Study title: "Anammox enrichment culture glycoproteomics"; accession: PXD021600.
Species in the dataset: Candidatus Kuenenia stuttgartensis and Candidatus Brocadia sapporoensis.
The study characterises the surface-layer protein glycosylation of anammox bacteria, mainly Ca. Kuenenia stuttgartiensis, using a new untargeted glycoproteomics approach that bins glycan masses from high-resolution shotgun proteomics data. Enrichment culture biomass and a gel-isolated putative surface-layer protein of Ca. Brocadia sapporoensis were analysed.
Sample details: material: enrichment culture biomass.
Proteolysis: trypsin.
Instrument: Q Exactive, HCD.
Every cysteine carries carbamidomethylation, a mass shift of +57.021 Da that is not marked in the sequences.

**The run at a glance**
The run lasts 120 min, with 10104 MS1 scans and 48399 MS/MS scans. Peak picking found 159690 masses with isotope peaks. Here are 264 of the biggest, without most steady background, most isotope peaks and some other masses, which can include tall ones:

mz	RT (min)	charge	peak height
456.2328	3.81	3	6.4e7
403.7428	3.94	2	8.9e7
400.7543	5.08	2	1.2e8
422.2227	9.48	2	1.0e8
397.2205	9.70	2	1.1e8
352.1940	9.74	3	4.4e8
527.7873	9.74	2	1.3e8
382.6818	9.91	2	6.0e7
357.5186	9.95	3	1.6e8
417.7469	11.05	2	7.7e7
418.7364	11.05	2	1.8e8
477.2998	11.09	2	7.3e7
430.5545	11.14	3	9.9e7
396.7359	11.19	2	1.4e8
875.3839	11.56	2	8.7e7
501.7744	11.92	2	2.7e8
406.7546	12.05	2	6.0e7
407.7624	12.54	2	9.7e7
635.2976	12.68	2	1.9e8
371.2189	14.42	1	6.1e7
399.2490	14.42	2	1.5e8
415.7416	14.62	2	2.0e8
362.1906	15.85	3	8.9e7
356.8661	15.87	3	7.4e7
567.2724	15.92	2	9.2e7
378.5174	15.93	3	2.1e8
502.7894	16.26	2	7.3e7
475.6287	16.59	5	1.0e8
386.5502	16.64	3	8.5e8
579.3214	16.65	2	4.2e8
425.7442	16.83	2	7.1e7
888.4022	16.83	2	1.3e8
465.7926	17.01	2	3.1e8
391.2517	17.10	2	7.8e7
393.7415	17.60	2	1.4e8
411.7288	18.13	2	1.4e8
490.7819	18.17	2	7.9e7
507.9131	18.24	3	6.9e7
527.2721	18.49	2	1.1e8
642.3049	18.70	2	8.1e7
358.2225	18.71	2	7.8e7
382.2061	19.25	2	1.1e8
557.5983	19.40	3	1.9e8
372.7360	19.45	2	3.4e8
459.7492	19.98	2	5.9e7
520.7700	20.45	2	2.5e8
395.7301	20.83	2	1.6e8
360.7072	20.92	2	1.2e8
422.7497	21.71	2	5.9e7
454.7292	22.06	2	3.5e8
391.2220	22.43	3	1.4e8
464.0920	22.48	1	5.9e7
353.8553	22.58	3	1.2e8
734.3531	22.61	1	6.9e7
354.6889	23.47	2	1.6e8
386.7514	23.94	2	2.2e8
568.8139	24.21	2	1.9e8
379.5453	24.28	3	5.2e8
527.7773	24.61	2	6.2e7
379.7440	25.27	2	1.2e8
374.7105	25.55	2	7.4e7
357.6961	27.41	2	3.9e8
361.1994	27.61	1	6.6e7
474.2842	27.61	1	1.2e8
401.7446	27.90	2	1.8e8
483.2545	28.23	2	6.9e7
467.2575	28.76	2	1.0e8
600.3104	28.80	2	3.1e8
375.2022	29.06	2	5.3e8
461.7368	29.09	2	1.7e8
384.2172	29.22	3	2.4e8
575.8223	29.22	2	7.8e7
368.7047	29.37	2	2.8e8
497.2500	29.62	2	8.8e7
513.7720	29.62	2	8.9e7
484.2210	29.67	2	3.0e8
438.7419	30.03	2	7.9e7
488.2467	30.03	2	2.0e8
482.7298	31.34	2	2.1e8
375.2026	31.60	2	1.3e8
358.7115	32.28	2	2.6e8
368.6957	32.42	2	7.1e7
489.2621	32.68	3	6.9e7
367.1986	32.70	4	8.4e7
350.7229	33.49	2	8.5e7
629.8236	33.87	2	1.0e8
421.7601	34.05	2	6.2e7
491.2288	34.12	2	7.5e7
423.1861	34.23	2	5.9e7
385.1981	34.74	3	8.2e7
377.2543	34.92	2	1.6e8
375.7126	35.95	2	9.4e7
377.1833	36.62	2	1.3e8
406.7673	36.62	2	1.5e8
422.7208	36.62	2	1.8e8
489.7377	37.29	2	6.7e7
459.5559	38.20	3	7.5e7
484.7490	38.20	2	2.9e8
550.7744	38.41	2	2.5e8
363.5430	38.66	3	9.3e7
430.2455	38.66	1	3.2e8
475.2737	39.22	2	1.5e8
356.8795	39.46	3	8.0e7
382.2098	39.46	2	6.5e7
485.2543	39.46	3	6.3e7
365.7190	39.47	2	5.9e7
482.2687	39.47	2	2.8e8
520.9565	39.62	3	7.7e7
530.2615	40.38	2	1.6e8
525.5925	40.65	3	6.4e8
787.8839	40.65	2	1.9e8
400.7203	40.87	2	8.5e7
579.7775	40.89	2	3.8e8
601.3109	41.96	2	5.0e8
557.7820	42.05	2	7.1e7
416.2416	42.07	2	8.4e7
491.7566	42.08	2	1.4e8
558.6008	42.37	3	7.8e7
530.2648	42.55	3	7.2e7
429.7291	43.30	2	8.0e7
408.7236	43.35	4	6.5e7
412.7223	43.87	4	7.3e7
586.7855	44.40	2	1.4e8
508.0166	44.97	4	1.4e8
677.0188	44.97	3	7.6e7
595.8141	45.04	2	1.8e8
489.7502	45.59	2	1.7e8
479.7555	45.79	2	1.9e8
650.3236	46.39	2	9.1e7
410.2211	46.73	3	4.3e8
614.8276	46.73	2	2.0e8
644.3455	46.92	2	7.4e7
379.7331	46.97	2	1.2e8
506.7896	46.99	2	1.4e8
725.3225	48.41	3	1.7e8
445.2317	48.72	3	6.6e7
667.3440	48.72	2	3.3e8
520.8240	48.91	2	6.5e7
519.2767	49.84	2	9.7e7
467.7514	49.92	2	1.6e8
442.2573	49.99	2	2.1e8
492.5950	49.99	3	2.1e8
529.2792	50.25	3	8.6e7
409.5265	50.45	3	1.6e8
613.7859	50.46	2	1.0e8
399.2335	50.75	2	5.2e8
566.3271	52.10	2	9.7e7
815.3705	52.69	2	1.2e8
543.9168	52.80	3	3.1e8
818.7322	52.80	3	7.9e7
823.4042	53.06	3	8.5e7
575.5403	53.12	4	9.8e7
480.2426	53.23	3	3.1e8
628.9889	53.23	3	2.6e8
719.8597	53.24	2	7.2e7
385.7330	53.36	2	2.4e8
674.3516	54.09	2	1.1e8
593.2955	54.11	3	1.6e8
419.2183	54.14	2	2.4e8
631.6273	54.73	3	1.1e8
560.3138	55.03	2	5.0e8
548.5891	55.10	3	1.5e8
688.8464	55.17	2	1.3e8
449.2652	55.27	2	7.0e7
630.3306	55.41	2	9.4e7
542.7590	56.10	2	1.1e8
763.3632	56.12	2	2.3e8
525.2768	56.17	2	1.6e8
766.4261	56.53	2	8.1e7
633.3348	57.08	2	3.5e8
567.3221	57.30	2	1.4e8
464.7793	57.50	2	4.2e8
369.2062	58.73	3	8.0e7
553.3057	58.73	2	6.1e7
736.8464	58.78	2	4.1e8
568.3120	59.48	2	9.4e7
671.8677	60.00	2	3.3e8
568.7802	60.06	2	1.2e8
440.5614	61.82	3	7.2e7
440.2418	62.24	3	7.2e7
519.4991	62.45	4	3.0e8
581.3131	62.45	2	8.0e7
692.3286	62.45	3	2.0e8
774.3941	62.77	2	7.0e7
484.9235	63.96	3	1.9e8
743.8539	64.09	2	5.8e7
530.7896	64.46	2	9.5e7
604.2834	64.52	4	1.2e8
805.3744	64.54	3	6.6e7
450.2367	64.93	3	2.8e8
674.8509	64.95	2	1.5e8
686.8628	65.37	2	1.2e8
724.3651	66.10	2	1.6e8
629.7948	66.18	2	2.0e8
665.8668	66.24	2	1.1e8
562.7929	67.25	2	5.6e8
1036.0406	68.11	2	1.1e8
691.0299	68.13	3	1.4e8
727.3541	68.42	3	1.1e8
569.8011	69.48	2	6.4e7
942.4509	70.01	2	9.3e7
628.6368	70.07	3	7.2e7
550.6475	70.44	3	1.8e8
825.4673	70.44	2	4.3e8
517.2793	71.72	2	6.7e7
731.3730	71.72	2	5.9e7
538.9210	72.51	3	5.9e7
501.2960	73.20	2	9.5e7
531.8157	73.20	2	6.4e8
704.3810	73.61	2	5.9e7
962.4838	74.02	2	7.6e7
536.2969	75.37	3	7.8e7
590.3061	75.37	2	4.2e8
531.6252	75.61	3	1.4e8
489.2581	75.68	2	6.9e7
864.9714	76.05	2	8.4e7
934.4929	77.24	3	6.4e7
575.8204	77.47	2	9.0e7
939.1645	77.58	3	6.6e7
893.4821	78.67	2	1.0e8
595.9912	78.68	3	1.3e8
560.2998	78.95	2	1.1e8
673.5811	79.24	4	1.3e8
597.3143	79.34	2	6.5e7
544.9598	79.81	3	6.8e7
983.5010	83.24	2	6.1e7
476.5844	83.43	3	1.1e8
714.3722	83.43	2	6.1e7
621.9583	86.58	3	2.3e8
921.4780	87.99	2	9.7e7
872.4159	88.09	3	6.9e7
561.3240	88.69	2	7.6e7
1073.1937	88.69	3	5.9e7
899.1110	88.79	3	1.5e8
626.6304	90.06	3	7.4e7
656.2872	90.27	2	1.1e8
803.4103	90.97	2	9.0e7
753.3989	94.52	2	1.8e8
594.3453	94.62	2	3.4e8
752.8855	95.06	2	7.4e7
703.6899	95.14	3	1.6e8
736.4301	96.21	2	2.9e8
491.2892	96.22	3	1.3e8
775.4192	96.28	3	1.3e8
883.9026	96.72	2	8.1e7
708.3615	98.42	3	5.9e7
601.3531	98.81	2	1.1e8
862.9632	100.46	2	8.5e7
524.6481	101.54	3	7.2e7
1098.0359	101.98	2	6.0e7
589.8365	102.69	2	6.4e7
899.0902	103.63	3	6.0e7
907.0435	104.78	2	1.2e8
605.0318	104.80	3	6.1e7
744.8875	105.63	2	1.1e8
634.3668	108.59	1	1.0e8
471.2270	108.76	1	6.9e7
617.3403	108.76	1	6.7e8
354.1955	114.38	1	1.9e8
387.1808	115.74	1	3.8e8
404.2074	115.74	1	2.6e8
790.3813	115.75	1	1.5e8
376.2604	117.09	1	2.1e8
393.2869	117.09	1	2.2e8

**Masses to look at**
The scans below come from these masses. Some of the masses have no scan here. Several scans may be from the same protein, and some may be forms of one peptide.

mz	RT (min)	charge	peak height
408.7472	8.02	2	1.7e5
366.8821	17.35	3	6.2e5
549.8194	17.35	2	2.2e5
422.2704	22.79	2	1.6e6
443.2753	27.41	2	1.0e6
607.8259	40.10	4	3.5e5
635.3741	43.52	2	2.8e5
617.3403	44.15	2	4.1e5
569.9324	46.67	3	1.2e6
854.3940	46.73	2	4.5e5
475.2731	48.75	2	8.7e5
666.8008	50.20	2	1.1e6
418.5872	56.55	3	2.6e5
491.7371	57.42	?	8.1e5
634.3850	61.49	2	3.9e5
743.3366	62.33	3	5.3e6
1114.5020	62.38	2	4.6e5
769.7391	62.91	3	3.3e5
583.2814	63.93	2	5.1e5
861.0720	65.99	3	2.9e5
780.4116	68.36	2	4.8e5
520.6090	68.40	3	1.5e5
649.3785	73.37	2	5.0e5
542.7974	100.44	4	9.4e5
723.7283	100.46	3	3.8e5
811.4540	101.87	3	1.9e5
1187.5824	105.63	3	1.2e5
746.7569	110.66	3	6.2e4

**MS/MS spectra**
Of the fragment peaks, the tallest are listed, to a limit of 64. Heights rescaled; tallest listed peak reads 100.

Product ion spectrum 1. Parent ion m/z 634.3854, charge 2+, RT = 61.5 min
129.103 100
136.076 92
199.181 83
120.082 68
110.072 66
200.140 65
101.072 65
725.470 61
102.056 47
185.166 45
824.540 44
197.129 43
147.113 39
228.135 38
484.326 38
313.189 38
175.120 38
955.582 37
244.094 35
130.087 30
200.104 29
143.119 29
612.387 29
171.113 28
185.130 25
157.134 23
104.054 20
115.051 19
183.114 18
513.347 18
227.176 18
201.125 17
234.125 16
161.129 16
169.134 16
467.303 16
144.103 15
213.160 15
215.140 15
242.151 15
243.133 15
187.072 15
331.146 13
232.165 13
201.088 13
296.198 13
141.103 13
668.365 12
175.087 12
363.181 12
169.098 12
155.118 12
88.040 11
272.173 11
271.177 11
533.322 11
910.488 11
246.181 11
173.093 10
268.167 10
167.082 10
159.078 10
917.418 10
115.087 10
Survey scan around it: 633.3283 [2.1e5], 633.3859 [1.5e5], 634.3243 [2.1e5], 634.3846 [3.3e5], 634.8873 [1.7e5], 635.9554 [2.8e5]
Identified fragments: -
Interpretation: none found

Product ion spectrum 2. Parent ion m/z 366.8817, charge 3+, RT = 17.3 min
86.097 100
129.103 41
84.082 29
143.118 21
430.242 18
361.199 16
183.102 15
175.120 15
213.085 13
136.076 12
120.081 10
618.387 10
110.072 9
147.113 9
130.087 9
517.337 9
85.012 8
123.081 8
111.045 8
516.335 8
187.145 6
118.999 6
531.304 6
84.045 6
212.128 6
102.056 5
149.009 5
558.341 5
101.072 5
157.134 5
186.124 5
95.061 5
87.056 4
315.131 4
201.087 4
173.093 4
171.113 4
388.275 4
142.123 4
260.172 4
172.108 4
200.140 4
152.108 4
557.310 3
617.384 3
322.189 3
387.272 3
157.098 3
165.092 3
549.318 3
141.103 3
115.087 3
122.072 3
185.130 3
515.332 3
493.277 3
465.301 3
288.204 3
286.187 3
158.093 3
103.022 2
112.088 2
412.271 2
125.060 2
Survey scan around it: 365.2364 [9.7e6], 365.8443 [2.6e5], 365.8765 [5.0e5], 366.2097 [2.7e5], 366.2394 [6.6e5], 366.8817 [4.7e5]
Identified fragments: 175.120 [y1] | 430.242 [y4] | 558.341 [y5] | 493.277 [y9^2] | 185.130 [b2] | 158.093 [y1-NH3] | 157.134 [a2] | 315.131 [internal AEN] | 84.045 [immonium E-H2O] | 84.082 [immonium K-NH3] | 86.097 [immonium L/I] | 87.056 [immonium N] | 102.056 [immonium E] | 112.088 [immonium R-NH3]
Interpretation: IAENLKPSAR
Reliability: 0.99
From: Glucose-1-phosphate thymidylyltransferase (rfbA, Q1PZ74, Kuenenia stuttgartiensis)

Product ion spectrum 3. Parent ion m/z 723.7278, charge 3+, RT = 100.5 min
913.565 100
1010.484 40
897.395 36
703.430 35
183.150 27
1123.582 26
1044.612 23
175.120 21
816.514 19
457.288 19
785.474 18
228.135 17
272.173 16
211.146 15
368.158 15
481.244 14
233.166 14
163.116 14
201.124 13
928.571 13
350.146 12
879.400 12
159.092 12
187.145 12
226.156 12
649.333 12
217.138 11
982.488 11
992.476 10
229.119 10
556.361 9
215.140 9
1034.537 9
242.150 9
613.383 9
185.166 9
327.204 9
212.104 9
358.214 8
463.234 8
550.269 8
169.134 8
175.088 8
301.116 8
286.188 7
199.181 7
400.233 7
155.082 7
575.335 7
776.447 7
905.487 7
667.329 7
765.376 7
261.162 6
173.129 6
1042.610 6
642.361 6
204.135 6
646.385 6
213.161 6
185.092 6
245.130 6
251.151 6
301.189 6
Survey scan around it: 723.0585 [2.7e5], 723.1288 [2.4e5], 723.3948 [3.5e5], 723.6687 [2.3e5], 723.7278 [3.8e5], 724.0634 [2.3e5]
Identified fragments: 204.135 [y2] | 301.189 [y3] | 457.288 [y4] | 556.361 [y5] | 703.430 [y6] | 816.514 [y7] | 913.565 [y8] | 1044.612 [y9] | 368.158 [b3] | 481.244 [b4] | 897.395 [b8] | 1010.484 [b9] | 1123.582 [b10] | 350.146 [b3-H2O] | 463.234 [b4-H2O] | 550.269 [b5-H2O] | 649.333 [b6-H2O] | 879.400 [b8-H2O] | 992.476 [b9-H2O] | 667.329 [b12-H2O^2] | 982.488 [a9] | 155.082 [internal PG] | 173.129 [internal LS-CO] | 183.150 [internal PL-CO] | 201.124 [internal LS] | 211.146 [internal PL] | 229.119 [internal DL] | 233.166 [internal LF-CO] | 251.151 [internal HL] | 261.162 [internal LF] | 358.214 [internal PLF] | 613.383 [internal PLFVR]
Interpretation: ETHLSVDDLIMPLFVRPGK as its M+2 isotope
Reliability: 0.99
From: Delta-aminolevulinic acid dehydratase (hemB, Q1PUX6, Kuenenia stuttgartiensis)

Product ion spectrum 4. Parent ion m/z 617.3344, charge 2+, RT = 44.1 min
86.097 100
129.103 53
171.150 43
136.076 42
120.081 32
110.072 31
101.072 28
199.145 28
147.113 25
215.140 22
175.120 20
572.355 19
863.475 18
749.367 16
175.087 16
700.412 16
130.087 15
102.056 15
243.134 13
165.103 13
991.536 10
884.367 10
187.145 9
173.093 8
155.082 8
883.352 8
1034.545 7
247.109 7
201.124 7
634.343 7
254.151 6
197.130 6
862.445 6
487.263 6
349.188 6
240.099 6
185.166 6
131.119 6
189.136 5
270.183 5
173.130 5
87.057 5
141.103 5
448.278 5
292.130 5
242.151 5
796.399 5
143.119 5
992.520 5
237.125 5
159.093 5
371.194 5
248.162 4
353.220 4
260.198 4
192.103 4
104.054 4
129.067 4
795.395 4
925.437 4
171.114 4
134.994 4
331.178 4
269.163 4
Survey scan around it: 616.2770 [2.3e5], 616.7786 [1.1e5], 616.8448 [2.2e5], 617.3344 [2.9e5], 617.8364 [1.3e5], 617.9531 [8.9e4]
Identified fragments: 189.136 [y1] | 572.355 [y5] | 700.412 [y6] | 863.475 [y7] | 991.536 [y8] | 243.134 [b2] | 371.194 [b3] | 215.140 [a2] | 86.097 [immonium L/I] | 87.057 [immonium N] | 101.072 [immonium Q] | 102.056 [immonium E] | 136.076 [immonium Y]
Interpretation: LEQYQGNVLR[Methyl]
Reliability: 0.55
From: ATP-dependent protease subunit HslV (hslV, Q1PX10, Kuenenia stuttgartiensis), if the peptide is right

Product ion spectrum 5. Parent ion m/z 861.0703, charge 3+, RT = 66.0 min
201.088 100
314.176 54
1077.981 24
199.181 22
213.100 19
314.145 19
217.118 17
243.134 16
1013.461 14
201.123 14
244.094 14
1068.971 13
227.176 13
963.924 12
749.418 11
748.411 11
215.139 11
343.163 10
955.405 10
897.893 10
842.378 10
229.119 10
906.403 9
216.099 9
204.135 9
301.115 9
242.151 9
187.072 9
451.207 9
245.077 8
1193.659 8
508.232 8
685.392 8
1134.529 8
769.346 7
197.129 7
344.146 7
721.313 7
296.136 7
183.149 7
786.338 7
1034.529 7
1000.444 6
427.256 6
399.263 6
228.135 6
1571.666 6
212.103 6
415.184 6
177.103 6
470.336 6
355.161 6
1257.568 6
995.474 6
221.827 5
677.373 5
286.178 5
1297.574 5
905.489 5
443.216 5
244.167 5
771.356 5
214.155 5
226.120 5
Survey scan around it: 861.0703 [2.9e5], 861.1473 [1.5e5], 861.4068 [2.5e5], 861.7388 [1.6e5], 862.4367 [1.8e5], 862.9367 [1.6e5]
Identified fragments: 213.100 [y2] | 314.145 [y3] | 451.207 [y4] | 508.232 [y5] | 769.346 [y8] | 955.405 [y10] | 721.313 [y14^2] | 842.378 [y16^2] | 906.403 [y17^2] | 963.924 [y18^2] | 1013.461 [y19^2] | 1077.981 [y20^2] | 201.088 [b2] | 314.176 [b3] | 427.256 [b4] | 1134.529 [b21^2] | 296.136 [y3-H2O] | 897.893 [y17-NH3^2] | 1068.971 [y20-H2O^2] | 286.178 [a3] | 399.263 [a4] | 187.072 [internal GE] | 199.181 [internal LI-CO] | 201.123 [internal EV-CO] | 214.155 [internal QL-CO] | 215.139 [internal EL-CO] | 216.099 [internal DQ-CO] | 227.176 [internal LI] | 229.119 [internal EV] | 242.151 [internal QL] | 243.134 [internal EL] | 244.094 [internal DQ] | 301.115 [internal GEGG] | 343.163 [internal VDQ] | 344.146 [internal EVD]
Interpretation: AELIEVDQLEESNRGEGGFGHTGH
Reliability: 0.99
From: Deoxyuridine 5'-triphosphate nucleotidohydrolase (dut, Q1Q4T1, Kuenenia stuttgartiensis)

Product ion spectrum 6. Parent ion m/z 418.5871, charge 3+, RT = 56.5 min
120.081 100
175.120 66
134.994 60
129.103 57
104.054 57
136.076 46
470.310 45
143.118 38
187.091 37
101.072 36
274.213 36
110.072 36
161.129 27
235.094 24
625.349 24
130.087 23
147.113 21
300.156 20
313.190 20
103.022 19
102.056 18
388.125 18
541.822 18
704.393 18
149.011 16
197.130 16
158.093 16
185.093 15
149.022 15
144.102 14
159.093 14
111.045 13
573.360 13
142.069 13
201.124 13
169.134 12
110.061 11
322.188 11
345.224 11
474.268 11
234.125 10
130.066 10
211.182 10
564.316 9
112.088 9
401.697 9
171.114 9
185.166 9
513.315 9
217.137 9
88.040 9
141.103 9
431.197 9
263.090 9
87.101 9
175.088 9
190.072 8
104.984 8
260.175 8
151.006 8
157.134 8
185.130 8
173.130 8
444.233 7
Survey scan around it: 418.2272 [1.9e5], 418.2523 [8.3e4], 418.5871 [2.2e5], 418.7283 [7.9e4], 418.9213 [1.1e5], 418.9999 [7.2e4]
Identified fragments: 175.120 [y1] | 470.310 [y4] | 185.130 [b2] | 313.190 [b3] | 444.233 [b4] | 158.093 [y1-NH3] | 157.134 [a2] | 101.072 [immonium Q] | 104.054 [immonium M] | 112.088 [immonium R-NH3]
Interpretation: IAQMVIQPVVR
Reliability: 0.95
From: Deoxyuridine 5'-triphosphate nucleotidohydrolase (dut, Q1Q4T1, Kuenenia stuttgartiensis)

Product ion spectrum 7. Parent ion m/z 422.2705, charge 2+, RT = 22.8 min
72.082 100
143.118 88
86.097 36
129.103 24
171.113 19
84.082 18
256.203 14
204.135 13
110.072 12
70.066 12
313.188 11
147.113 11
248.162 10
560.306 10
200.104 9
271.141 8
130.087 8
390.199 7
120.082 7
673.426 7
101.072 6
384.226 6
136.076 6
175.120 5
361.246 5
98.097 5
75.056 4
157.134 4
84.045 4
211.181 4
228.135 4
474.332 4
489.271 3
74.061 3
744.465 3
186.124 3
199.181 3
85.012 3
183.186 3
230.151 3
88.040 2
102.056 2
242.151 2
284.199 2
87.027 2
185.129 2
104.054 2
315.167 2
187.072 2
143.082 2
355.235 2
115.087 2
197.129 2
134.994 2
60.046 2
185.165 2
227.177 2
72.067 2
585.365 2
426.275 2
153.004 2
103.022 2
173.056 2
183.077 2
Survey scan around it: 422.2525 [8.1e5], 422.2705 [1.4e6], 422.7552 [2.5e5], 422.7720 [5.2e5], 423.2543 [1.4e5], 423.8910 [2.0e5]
Identified fragments: 147.113 [y1] | 248.162 [y2] | 361.246 [y3] | 474.332 [y4] | 673.426 [y6] | 744.465 [y7] | 171.113 [b2] | 242.151 [b3] | 129.103 [y1-H2O] | 130.087 [y1-NH3] | 230.151 [y2-H2O] | 585.365 [y5-NH3] | 143.118 [a2] | 115.087 [internal AA-CO] | 143.082 [internal AA] | 199.181 [internal LI-CO] | 200.104 [internal AQ] | 227.177 [internal LI] | 271.141 [internal AAQ] | 313.188 [internal AQL] | 355.235 [internal QLI] | 384.226 [internal AAQL] | 426.275 [internal AQLI] | 72.082 [immonium V] | 74.061 [immonium T] | 84.045 [immonium Q-NH3] | 84.082 [immonium K-NH3] | 86.097 [immonium L/I] | 101.072 [immonium Q]
Interpretation: VAAQLITK
Reliability: 0.99
From: BatD (KsCSTR_19080, Q1Q2F8, Kuenenia stuttgartiensis)

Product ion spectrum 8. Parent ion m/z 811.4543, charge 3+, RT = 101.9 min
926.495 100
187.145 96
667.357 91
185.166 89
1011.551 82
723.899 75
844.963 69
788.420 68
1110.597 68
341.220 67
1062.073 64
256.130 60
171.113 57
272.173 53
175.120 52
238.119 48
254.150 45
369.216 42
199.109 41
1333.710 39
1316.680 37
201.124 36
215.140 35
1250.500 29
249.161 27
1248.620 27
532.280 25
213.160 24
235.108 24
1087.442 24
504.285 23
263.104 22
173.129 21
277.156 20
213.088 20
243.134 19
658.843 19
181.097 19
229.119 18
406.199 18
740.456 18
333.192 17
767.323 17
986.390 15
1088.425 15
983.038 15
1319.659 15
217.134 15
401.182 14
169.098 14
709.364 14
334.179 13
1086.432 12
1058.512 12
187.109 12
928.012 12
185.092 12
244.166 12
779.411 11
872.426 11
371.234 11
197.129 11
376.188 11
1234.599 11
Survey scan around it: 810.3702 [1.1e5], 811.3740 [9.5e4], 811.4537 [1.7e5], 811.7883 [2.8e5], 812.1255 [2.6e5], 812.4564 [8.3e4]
Identified fragments: 175.120 [y1] | 272.173 [y2] | 740.456 [y6] | 1333.710 [y11] | 667.357 [y11^2] | 723.899 [y12^2] | 788.420 [y13^2] | 844.963 [y14^2] | 926.495 [y15^2] | 983.038 [y16^2] | 1011.551 [y17^2] | 1062.073 [y18^2] | 1110.597 [y19^2] | 213.160 [b2] | 1316.680 [y11-NH3] | 658.843 [y11-NH3^2] | 779.411 [y13-H2O^2] | 185.166 [a2] | 171.113 [internal GL] | 181.097 [internal PT-H2O] | 197.129 [internal VP] | 199.109 [internal PT] | 215.140 [internal IE-CO] | 238.119 [internal PTG-H2O] | 243.134 [internal IE] | 249.161 [internal LY-CO] | 256.130 [internal PTG] | 277.156 [internal LY] | 334.179 [internal GLY] | 369.216 [internal PTGL] | 406.199 [internal YIE] | 532.280 [internal PTGLY]
Interpretation: LVPTGLYIELPFGYEAQLRPR
Reliability: 0.99
From: Deoxyuridine 5'-triphosphate nucleotidohydrolase (dut, Q1Q4T1, Kuenenia stuttgartiensis)

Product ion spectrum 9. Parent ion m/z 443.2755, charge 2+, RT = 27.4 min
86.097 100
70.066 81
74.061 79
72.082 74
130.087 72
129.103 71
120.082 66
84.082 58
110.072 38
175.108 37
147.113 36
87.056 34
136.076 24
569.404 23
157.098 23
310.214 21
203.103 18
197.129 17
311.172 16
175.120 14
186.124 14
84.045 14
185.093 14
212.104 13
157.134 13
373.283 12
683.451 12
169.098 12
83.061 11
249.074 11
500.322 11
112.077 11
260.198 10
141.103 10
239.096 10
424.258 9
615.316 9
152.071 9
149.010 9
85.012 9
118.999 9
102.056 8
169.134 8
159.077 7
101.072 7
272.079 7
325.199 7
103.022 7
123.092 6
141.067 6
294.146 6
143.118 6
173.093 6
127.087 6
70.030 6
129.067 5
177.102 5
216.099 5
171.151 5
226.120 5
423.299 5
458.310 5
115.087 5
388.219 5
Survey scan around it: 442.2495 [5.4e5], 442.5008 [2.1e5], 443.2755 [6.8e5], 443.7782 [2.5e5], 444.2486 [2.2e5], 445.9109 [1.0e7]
Identified fragments: 147.113 [y1] | 260.198 [y2] | 373.283 [y3] | 569.404 [y5] | 683.451 [y6] | 203.103 [b2] | 129.103 [y1-H2O] | 130.087 [y1-NH3] | 185.093 [b2-H2O] | 74.061 [a1] | 175.108 [a2] | 169.134 [internal PV-CO] | 197.129 [internal PV] | 212.104 [internal NP] | 216.099 [internal TN] | 310.214 [internal PVL] | 311.172 [internal NPV] | 423.299 [internal PVLL] | 424.258 [internal NPVL] | 70.066 [immonium P] | 72.082 [immonium V] | 84.082 [immonium K-NH3] | 86.097 [immonium L/I] | 87.056 [immonium N]
Interpretation: TTNPVLLK
Reliability: 0.99
From: BatD (KsCSTR_19080, Q1Q2F8, Kuenenia stuttgartiensis)

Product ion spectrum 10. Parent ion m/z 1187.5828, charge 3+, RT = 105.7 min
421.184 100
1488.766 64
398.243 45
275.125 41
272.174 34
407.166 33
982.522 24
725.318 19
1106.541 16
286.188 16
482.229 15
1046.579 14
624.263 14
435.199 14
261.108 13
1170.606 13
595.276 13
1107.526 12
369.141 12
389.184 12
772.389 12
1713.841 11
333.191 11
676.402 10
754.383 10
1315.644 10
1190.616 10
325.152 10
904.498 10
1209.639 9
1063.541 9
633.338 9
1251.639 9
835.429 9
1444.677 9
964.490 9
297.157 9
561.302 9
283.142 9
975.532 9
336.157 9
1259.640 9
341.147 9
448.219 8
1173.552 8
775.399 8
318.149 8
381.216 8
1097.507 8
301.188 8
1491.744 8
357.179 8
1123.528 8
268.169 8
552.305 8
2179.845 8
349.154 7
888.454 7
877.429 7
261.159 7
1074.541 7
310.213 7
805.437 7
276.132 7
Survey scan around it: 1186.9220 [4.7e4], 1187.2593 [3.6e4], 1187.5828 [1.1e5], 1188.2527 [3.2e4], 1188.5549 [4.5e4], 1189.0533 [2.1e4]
Identified fragments: 805.437 [y7] | 904.498 [y8] | 975.532 [y9] | 1046.579 [y10] | 1209.639 [y11] | 772.389 [b7] | 982.522 [b9] | 297.157 [b3-NH3] | 754.383 [b7-H2O] | 1190.616 [b11-NH3] | 286.188 [a3]
Interpretation: KQGTEDLPLPQYMSDAASGMDLYAAVESDLTLK as its M+3 isotope
Reliability: 0.60
From: Deoxyuridine 5'-triphosphate nucleotidohydrolase (dut, Q1Q4T1, Kuenenia stuttgartiensis), if the peptide is right

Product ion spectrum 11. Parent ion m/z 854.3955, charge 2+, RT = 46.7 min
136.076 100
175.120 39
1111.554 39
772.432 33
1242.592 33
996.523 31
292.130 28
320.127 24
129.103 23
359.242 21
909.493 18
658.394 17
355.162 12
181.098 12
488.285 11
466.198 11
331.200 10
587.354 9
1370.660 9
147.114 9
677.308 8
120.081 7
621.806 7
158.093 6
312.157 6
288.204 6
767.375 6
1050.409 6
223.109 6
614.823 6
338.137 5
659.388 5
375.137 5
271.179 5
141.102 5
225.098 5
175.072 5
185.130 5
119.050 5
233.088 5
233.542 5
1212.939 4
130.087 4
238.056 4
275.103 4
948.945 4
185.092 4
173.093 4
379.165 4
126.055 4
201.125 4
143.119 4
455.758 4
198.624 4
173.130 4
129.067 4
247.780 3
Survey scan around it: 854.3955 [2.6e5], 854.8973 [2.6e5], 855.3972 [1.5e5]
Identified fragments: 175.120 [y1] | 288.204 [y2] | 359.242 [y3] | 488.285 [y4] | 587.354 [y5] | 658.394 [y6] | 772.432 [y7] | 909.493 [y8] | 996.523 [y9] | 1111.554 [y10] | 1242.592 [y11] | 621.806 [y11^2] | 1370.660 [y12] | 175.072 [b2] | 338.137 [b3] | 466.198 [b4] | 1050.409 [b9] | 158.093 [y1-NH3] | 271.179 [y2-NH3] | 677.308 [y12-NH3^2] | 320.127 [b3-H2O] | 185.130 [internal AL] | 225.098 [internal SH] | 292.130 [internal YQ] | 375.137 [internal QMD] | 379.165 [internal SYQ] | 136.076 [immonium Y]
Interpretation: SSYQMDSHNAVEALR
Reliability: 0.99
From: Delta-aminolevulinic acid dehydratase (hemB, Q1PUX6, Kuenenia stuttgartiensis)

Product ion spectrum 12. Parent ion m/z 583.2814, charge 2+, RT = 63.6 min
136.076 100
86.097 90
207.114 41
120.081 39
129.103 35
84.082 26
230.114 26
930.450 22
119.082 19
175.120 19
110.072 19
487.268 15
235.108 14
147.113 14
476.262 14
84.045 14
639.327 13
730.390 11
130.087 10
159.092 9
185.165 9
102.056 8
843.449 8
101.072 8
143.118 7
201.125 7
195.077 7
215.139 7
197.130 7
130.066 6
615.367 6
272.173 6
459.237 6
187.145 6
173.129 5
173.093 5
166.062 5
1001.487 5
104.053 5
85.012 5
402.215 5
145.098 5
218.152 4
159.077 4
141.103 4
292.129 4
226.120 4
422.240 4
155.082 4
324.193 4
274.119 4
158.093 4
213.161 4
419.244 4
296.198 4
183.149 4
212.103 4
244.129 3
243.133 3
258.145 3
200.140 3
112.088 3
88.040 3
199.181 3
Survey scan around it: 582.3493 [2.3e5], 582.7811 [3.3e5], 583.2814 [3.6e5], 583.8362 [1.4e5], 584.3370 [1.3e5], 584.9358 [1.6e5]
Identified fragments: 175.120 [y1] | 419.244 [y3] | 476.262 [y4] | 639.327 [y5] | 930.450 [y8] | 1001.487 [y9] | 235.108 [b2] | 158.093 [y1-NH3] | 402.215 [y3-NH3] | 459.237 [y4-NH3] | 207.114 [a2] | 274.119 [internal SGF-H2O] | 292.129 [internal SGF] | 112.088 [immonium R-NH3] | 120.081 [immonium F] | 136.076 [immonium Y]
Interpretation: YASGFYGPFR as its M+1 isotope
Reliability: 0.98
From: Delta-aminolevulinic acid dehydratase (hemB, Q1PUX6, Kuenenia stuttgartiensis)

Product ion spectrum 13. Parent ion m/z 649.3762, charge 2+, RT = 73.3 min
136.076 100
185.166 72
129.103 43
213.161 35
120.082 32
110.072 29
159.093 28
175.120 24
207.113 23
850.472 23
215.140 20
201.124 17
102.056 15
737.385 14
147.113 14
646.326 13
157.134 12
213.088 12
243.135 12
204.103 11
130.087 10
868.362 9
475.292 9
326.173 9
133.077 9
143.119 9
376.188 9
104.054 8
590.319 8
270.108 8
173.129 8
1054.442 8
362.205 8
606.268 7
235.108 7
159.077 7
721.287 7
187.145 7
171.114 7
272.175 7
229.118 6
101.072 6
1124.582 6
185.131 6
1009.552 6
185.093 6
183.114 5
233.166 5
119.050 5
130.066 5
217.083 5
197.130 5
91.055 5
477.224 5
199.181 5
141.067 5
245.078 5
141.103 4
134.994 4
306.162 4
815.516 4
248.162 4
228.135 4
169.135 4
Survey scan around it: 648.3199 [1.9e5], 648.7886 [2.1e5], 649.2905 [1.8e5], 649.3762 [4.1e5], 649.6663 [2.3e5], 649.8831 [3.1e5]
Identified fragments: -
Interpretation: not identified

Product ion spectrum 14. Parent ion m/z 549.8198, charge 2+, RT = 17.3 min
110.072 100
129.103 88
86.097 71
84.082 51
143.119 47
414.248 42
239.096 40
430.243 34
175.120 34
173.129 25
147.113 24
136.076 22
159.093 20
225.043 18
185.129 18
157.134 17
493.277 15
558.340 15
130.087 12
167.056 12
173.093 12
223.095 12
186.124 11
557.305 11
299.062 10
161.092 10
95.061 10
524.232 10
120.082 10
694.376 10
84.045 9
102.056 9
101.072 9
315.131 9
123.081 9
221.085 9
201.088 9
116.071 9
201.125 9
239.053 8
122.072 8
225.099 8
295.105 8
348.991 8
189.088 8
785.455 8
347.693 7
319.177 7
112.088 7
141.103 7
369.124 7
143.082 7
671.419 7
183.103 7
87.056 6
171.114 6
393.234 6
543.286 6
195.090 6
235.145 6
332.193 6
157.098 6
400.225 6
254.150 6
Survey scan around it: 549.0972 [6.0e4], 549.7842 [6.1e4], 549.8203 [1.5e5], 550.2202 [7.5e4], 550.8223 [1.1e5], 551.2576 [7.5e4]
The same neutral mass as scan 2, at another charge and at about the same time. Recurring here: scan 2's b2, y1, y4, y5 and y9^2.
Identified fragments: 175.120 [y1] | 430.243 [y4] | 558.340 [y5] | 671.419 [y6] | 785.455 [y7] | 393.234 [y7^2] | 493.277 [y9^2] | 185.129 [b2] | 157.134 [a2] | 315.131 [internal AEN] | 84.045 [immonium E-H2O] | 84.082 [immonium K-NH3] | 86.097 [immonium L/I] | 87.056 [immonium N] | 102.056 [immonium E] | 112.088 [immonium R-NH3]
Interpretation: IAENLKPSAR
Reliability: 0.99
From: Glucose-1-phosphate thymidylyltransferase (rfbA, Q1PZ74, Kuenenia stuttgartiensis)

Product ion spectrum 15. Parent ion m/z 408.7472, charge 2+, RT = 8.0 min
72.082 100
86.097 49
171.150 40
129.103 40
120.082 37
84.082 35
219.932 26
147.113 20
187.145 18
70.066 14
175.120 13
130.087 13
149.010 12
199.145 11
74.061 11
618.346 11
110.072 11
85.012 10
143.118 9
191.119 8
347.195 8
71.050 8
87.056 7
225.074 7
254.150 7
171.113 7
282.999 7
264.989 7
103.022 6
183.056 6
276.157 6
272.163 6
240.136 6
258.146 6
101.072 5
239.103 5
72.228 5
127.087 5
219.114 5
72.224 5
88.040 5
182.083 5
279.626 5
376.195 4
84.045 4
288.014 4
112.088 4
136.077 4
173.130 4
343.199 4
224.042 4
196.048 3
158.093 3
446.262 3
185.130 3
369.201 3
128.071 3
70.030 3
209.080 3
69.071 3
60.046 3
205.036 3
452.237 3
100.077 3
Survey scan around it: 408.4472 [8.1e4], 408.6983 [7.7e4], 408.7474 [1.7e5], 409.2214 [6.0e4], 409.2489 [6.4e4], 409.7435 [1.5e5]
Identified fragments: 147.113 [y1] | 276.157 [y2] | 347.195 [y3] | 446.262 [y4] | 618.346 [y6] | 199.145 [b2] | 129.103 [y1-H2O] | 130.087 [y1-NH3] | 258.146 [y2-H2O] | 171.150 [a2] | 254.150 [internal VAT-H2O] | 272.163 [internal VAT] | 343.199 [internal ATVA] | 72.082 [immonium V] | 74.061 [immonium T] | 84.045 [immonium E-H2O] | 84.082 [immonium K-NH3]
Interpretation: VVATVAEK
Reliability: 0.99
From: TIGR04076 family protein (KsCSTR_02870, Q1PY40, Kuenenia stuttgartiensis)

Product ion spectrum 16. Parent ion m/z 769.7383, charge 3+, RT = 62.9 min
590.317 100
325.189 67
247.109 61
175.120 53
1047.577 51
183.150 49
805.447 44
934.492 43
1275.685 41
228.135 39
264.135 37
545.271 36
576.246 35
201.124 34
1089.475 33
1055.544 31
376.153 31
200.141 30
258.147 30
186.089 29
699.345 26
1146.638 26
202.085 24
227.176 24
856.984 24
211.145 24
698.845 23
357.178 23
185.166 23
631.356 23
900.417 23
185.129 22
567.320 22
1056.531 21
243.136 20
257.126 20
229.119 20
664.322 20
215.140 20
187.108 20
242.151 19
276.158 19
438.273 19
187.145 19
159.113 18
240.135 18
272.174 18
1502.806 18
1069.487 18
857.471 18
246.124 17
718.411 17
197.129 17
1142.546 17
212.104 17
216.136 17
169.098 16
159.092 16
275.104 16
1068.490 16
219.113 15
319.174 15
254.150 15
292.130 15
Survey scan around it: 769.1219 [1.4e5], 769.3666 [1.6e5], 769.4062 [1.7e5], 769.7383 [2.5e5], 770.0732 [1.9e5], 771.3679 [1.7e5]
Identified fragments: 590.317 [y6] | 718.411 [y7] | 805.447 [y8] | 934.492 [y9] | 1047.577 [y10] | 1146.638 [y11] | 1275.685 [y12] | 1502.806 [y14] | 856.984 [y16^2] | 292.130 [b2] | 275.104 [b2-NH3] | 376.153 [b3-NH3] | 576.246 [b5-H2O] | 900.417 [b8-H2O] | 1142.546 [b10-H2O] | 264.135 [a2] | 325.189 [internal NPI] | 357.178 [internal NIE] | 438.273 [internal PINI] | 567.320 [internal PINIE]
Interpretation: QYTSNPINIEVIESKPSTGTK as its M+1 isotope
Reliability: 0.99
From: BatD (KsCSTR_19080, Q1Q2F8, Kuenenia stuttgartiensis)

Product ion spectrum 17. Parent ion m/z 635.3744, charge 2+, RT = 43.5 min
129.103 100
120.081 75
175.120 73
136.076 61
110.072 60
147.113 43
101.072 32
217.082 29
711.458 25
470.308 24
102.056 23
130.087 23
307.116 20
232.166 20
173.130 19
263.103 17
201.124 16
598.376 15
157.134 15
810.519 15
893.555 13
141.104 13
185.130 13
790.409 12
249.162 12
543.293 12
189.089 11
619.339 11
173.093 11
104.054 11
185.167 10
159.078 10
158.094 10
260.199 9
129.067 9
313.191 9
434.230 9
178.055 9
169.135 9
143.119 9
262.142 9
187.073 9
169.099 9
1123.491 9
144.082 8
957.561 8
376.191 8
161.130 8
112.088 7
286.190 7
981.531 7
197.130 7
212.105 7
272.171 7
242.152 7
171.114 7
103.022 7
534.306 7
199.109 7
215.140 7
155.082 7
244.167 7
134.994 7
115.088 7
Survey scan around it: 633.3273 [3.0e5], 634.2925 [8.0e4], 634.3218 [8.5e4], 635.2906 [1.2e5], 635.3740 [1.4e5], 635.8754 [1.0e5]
Against scan 6, this peptide measures about 15.99 Da heavier. Shared peaks include scan 6's b2, b3, y1 and y4.
Identified fragments: 175.120 [y1] | 470.308 [y4] | 598.376 [y5] | 711.458 [y6] | 810.519 [y7] | 957.561 [y8] | 185.130 [b2] | 313.191 [b3] | 158.094 [y1-NH3] | 157.134 [a2] | 101.072 [immonium Q] | 104.054 [immonium M] | 112.088 [immonium R-NH3]
Interpretation: IAQM[Oxidation]VIQPVVR
Reliability: 0.99
From: Deoxyuridine 5'-triphosphate nucleotidohydrolase (dut, Q1Q4T1, Kuenenia stuttgartiensis)

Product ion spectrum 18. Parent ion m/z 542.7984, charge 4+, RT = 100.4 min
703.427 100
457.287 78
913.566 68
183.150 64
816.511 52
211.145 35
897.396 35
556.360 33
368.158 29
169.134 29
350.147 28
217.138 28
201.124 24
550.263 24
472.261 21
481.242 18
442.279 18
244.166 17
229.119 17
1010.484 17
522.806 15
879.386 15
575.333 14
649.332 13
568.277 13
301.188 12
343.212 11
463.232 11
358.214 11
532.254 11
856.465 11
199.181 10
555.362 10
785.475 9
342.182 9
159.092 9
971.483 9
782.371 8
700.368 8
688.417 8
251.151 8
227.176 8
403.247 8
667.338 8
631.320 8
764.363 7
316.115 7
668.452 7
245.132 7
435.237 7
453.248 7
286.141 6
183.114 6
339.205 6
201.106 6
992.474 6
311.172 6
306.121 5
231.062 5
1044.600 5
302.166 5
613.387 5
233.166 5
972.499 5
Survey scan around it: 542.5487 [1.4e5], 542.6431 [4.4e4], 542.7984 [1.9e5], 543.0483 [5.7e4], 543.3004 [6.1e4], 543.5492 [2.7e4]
Identified fragments: 301.188 [y3] | 457.287 [y4] | 556.360 [y5] | 703.427 [y6] | 816.511 [y7] | 913.566 [y8] | 1044.600 [y9] | 522.806 [y9^2] | 368.158 [b3] | 481.242 [b4] | 568.277 [b5] | 667.338 [b6] | 782.371 [b7] | 897.396 [b8] | 1010.484 [b9] | 350.147 [b3-H2O] | 463.232 [b4-H2O] | 550.263 [b5-H2O] | 649.332 [b6-H2O] | 764.363 [b7-H2O] | 879.386 [b8-H2O] | 992.474 [b9-H2O] | 453.248 [a4] | 183.114 [internal LS-H2O] | 183.150 [internal PL-CO] | 199.181 [internal LI-CO] | 201.124 [internal LS] | 211.145 [internal PL] | 217.138 [internal IM-CO] | 227.176 [internal LI] | 229.119 [internal DL] | 231.062 [internal DD] | 245.132 [internal IM] | 251.151 [internal HL] | 358.214 [internal PLF] | 403.247 [internal FVR] | 613.387 [internal PLFVR]
Interpretation: ETHLSVDDLIMPLFVRPGK as its M+1 isotope
Reliability: 0.99
From: Delta-aminolevulinic acid dehydratase (hemB, Q1PUX6, Kuenenia stuttgartiensis)

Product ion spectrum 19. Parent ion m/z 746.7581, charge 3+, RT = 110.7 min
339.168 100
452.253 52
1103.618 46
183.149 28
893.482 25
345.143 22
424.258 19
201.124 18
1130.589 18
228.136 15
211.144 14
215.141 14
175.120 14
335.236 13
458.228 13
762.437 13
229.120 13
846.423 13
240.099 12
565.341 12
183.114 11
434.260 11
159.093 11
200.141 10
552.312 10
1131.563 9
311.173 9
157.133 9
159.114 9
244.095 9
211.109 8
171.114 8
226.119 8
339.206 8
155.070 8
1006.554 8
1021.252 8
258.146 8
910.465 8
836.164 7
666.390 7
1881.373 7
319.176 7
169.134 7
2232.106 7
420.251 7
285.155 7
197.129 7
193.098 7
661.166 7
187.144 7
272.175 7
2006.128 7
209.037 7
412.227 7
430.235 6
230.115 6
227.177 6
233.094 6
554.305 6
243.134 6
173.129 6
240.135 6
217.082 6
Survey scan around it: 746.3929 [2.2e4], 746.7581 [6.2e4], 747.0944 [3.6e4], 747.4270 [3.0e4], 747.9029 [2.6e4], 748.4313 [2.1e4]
Identified fragments: 434.260 [y4] | 762.437 [y7] | 893.482 [y8] | 1006.554 [y9] | 1103.618 [y10] | 552.312 [y10^2] | 211.109 [b2] | 339.168 [b3] | 452.253 [b4] | 565.341 [b5] | 666.390 [b6] | 193.098 [b2-H2O] | 183.114 [a2] | 311.173 [a3] | 424.258 [a4] | 345.143 [internal TQD] | 458.228 [internal LTQD]
Interpretation: [Gln->pyro-Glu]-QVQLLTQDILPIMTNLSSLK
Reliability: 0.99
From: BatD (KsCSTR_19080, Q1Q2F8, Kuenenia stuttgartiensis)

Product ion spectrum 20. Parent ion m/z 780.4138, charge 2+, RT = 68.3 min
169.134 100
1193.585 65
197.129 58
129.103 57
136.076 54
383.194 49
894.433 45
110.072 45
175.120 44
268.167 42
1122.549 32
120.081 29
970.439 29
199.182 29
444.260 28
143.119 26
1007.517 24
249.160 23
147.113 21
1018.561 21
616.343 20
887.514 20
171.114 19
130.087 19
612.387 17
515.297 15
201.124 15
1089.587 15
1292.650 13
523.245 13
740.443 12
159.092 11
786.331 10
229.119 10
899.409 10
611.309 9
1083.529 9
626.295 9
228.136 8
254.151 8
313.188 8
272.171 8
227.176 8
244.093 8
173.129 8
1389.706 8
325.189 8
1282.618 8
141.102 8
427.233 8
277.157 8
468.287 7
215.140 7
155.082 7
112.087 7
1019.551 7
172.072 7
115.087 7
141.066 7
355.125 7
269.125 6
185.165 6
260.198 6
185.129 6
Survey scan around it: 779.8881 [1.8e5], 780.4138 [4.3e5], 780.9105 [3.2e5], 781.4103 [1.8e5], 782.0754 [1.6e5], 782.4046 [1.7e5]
Identified fragments: 175.120 [y1] | 444.260 [y4] | 515.297 [y5] | 616.343 [y6] | 894.433 [y8] | 1007.517 [y9] | 1122.549 [y10] | 1193.585 [y11] | 1292.650 [y12] | 1389.706 [y13] | 171.114 [b2] | 268.167 [b3] | 427.233 [y4-NH3] | 143.119 [a2] | 383.194 [internal PVAD] | 611.309 [internal PVADID] | 112.087 [immonium R-NH3] | 136.076 [immonium Y]
Interpretation: GLPVADIDYTAPATR
Reliability: 0.99
From: BatD (KsCSTR_19080, Q1Q2F8, Kuenenia stuttgartiensis)

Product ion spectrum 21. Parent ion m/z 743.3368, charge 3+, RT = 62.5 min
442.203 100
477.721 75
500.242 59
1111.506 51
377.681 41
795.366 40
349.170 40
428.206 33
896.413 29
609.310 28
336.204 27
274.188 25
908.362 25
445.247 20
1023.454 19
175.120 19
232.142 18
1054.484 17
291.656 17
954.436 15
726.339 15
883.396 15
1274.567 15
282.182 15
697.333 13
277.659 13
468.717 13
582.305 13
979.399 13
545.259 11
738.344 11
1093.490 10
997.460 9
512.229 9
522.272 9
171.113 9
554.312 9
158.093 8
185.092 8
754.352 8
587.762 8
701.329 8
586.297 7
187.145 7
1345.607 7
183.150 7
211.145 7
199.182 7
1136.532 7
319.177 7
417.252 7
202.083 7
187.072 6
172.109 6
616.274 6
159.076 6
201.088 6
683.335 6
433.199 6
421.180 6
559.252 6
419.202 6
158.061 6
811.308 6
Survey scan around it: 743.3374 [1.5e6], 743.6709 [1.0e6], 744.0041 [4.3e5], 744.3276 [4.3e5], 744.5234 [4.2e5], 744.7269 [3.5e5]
Identified fragments: 175.120 [y1] | 232.142 [y2] | 811.308 [y7] | 908.362 [y8] | 979.399 [y9] | 201.088 [b2] | 419.202 [b9^2] | 1023.454 [b11] | 512.229 [b11^2] | 1136.532 [b12] | 158.093 [y1-NH3]
Interpretation: EAVSHANAGADIIAPSDMMDGR
Reliability: 0.90
From: Delta-aminolevulinic acid dehydratase (hemB, Q1PUX6, Kuenenia stuttgartiensis)

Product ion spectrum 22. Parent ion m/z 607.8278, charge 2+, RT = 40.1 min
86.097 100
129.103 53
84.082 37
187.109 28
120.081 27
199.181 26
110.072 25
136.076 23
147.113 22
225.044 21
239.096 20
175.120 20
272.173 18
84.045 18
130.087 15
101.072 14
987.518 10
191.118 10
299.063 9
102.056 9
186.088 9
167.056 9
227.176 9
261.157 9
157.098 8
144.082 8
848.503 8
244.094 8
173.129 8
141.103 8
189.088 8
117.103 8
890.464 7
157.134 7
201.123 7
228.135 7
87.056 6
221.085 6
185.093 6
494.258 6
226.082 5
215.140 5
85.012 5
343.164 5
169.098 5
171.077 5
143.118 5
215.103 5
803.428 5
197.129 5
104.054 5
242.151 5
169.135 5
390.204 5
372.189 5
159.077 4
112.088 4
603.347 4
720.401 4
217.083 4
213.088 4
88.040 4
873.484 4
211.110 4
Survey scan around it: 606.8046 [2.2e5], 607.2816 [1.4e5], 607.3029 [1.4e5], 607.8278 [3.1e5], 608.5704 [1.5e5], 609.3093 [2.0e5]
Identified fragments: 147.113 [y1] | 390.204 [y3] | 987.518 [y9] | 494.258 [y9^2] | 228.135 [b2] | 343.164 [b3] | 129.103 [y1-H2O] | 130.087 [y1-NH3] | 372.189 [y3-H2O] | 211.110 [b2-NH3] | 84.045 [immonium Q-NH3] | 84.082 [immonium K-NH3] | 86.097 [immonium L/I] | 87.056 [immonium N] | 88.040 [immonium D] | 101.072 [immonium Q]
Interpretation: VQDLNAALQDK
Reliability: 0.45
From: Ammonium transporter (amtb_1, A0A2C9CKL7, Kuenenia stuttgartiensis), if the peptide is right

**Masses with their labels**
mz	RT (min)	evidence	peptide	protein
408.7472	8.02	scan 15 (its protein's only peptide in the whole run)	VVATVAEK	TIGR04076 family protein (Q1PY40) (rests on one peptide)
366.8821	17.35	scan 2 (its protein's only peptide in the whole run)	IAENLKPSAR	rfbA (rests on one peptide)
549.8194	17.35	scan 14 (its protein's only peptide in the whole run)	IAENLKPSAR	rfbA (rests on one peptide)
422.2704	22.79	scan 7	VAAQLITK	BatD (Q1Q2F8)
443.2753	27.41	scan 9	TTNPVLLK	BatD (Q1Q2F8)
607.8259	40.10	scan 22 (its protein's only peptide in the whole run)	VQDLNAALQDK (only a guess)	Ammonium transporter (A0A2C9CKL7), if the peptide is right (rests on one peptide)
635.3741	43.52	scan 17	IAQM[Oxidation]VIQPVVR	dut
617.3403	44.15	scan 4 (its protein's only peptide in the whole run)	LEQYQGNVLR[Methyl] (uncertain)	hslV, if the peptide is right (rests on one peptide)
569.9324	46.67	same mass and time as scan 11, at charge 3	SSYQMDSHNAVEALR	hemB
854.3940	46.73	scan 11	SSYQMDSHNAVEALR	hemB
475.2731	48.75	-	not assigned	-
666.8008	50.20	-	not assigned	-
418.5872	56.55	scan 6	IAQMVIQPVVR	dut
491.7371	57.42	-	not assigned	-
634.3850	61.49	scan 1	not assigned	-
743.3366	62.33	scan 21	EAVSHANAGADIIAPSDMMDGR	hemB
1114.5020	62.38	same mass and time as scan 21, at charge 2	EAVSHANAGADIIAPSDMMDGR	hemB
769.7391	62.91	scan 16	QYTSNPINIEVIESKPSTGTK as its M+1 isotope	BatD (Q1Q2F8)
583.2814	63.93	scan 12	YASGFYGPFR as its M+1 isotope	hemB
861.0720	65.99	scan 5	AELIEVDQLEESNRGEGGFGHTGH	dut
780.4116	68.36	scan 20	GLPVADIDYTAPATR	BatD (Q1Q2F8)
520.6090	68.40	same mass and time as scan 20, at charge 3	GLPVADIDYTAPATR	BatD (Q1Q2F8)
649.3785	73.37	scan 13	not assigned	-
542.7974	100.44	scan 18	ETHLSVDDLIMPLFVRPGK as its M+1 isotope	hemB
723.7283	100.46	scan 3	ETHLSVDDLIMPLFVRPGK as its M+2 isotope	hemB
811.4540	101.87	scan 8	LVPTGLYIELPFGYEAQLRPR	dut
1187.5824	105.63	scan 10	KQGTEDLPLPQYMSDAASGMDLYAAVESDLTLK as its M+3 isotope (uncertain)	dut, if the peptide is right
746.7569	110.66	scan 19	[Gln->pyro-Glu]-QVQLLTQDILPIMTNLSSLK	BatD (Q1Q2F8)

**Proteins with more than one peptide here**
- Scans 3, 11, 12, 18 and 21: 4 peptides of Delta-aminolevulinic acid dehydratase (hemB, Q1PUX6, Kuenenia stuttgartiensis). These scans cover residues 43-61, 176-197, 222-231 and 244-258 of its 350 residues.
- Scans 5, 6, 8 and 17: 3 peptides of Deoxyuridine 5'-triphosphate nucleotidohydrolase (dut, Q1Q4T1, Kuenenia stuttgartiensis). These scans cover residues 49-69 and 115-149 of its 149 residues. Scan 10 may belong here too.
- Scans 7, 9, 16, 19 and 20: 5 peptides of BatD (KsCSTR_19080, Q1Q2F8, Kuenenia stuttgartiensis). These scans cover residues 119-139, 175-189, 277-284, 438-457 and 601-608 of its 613 residues.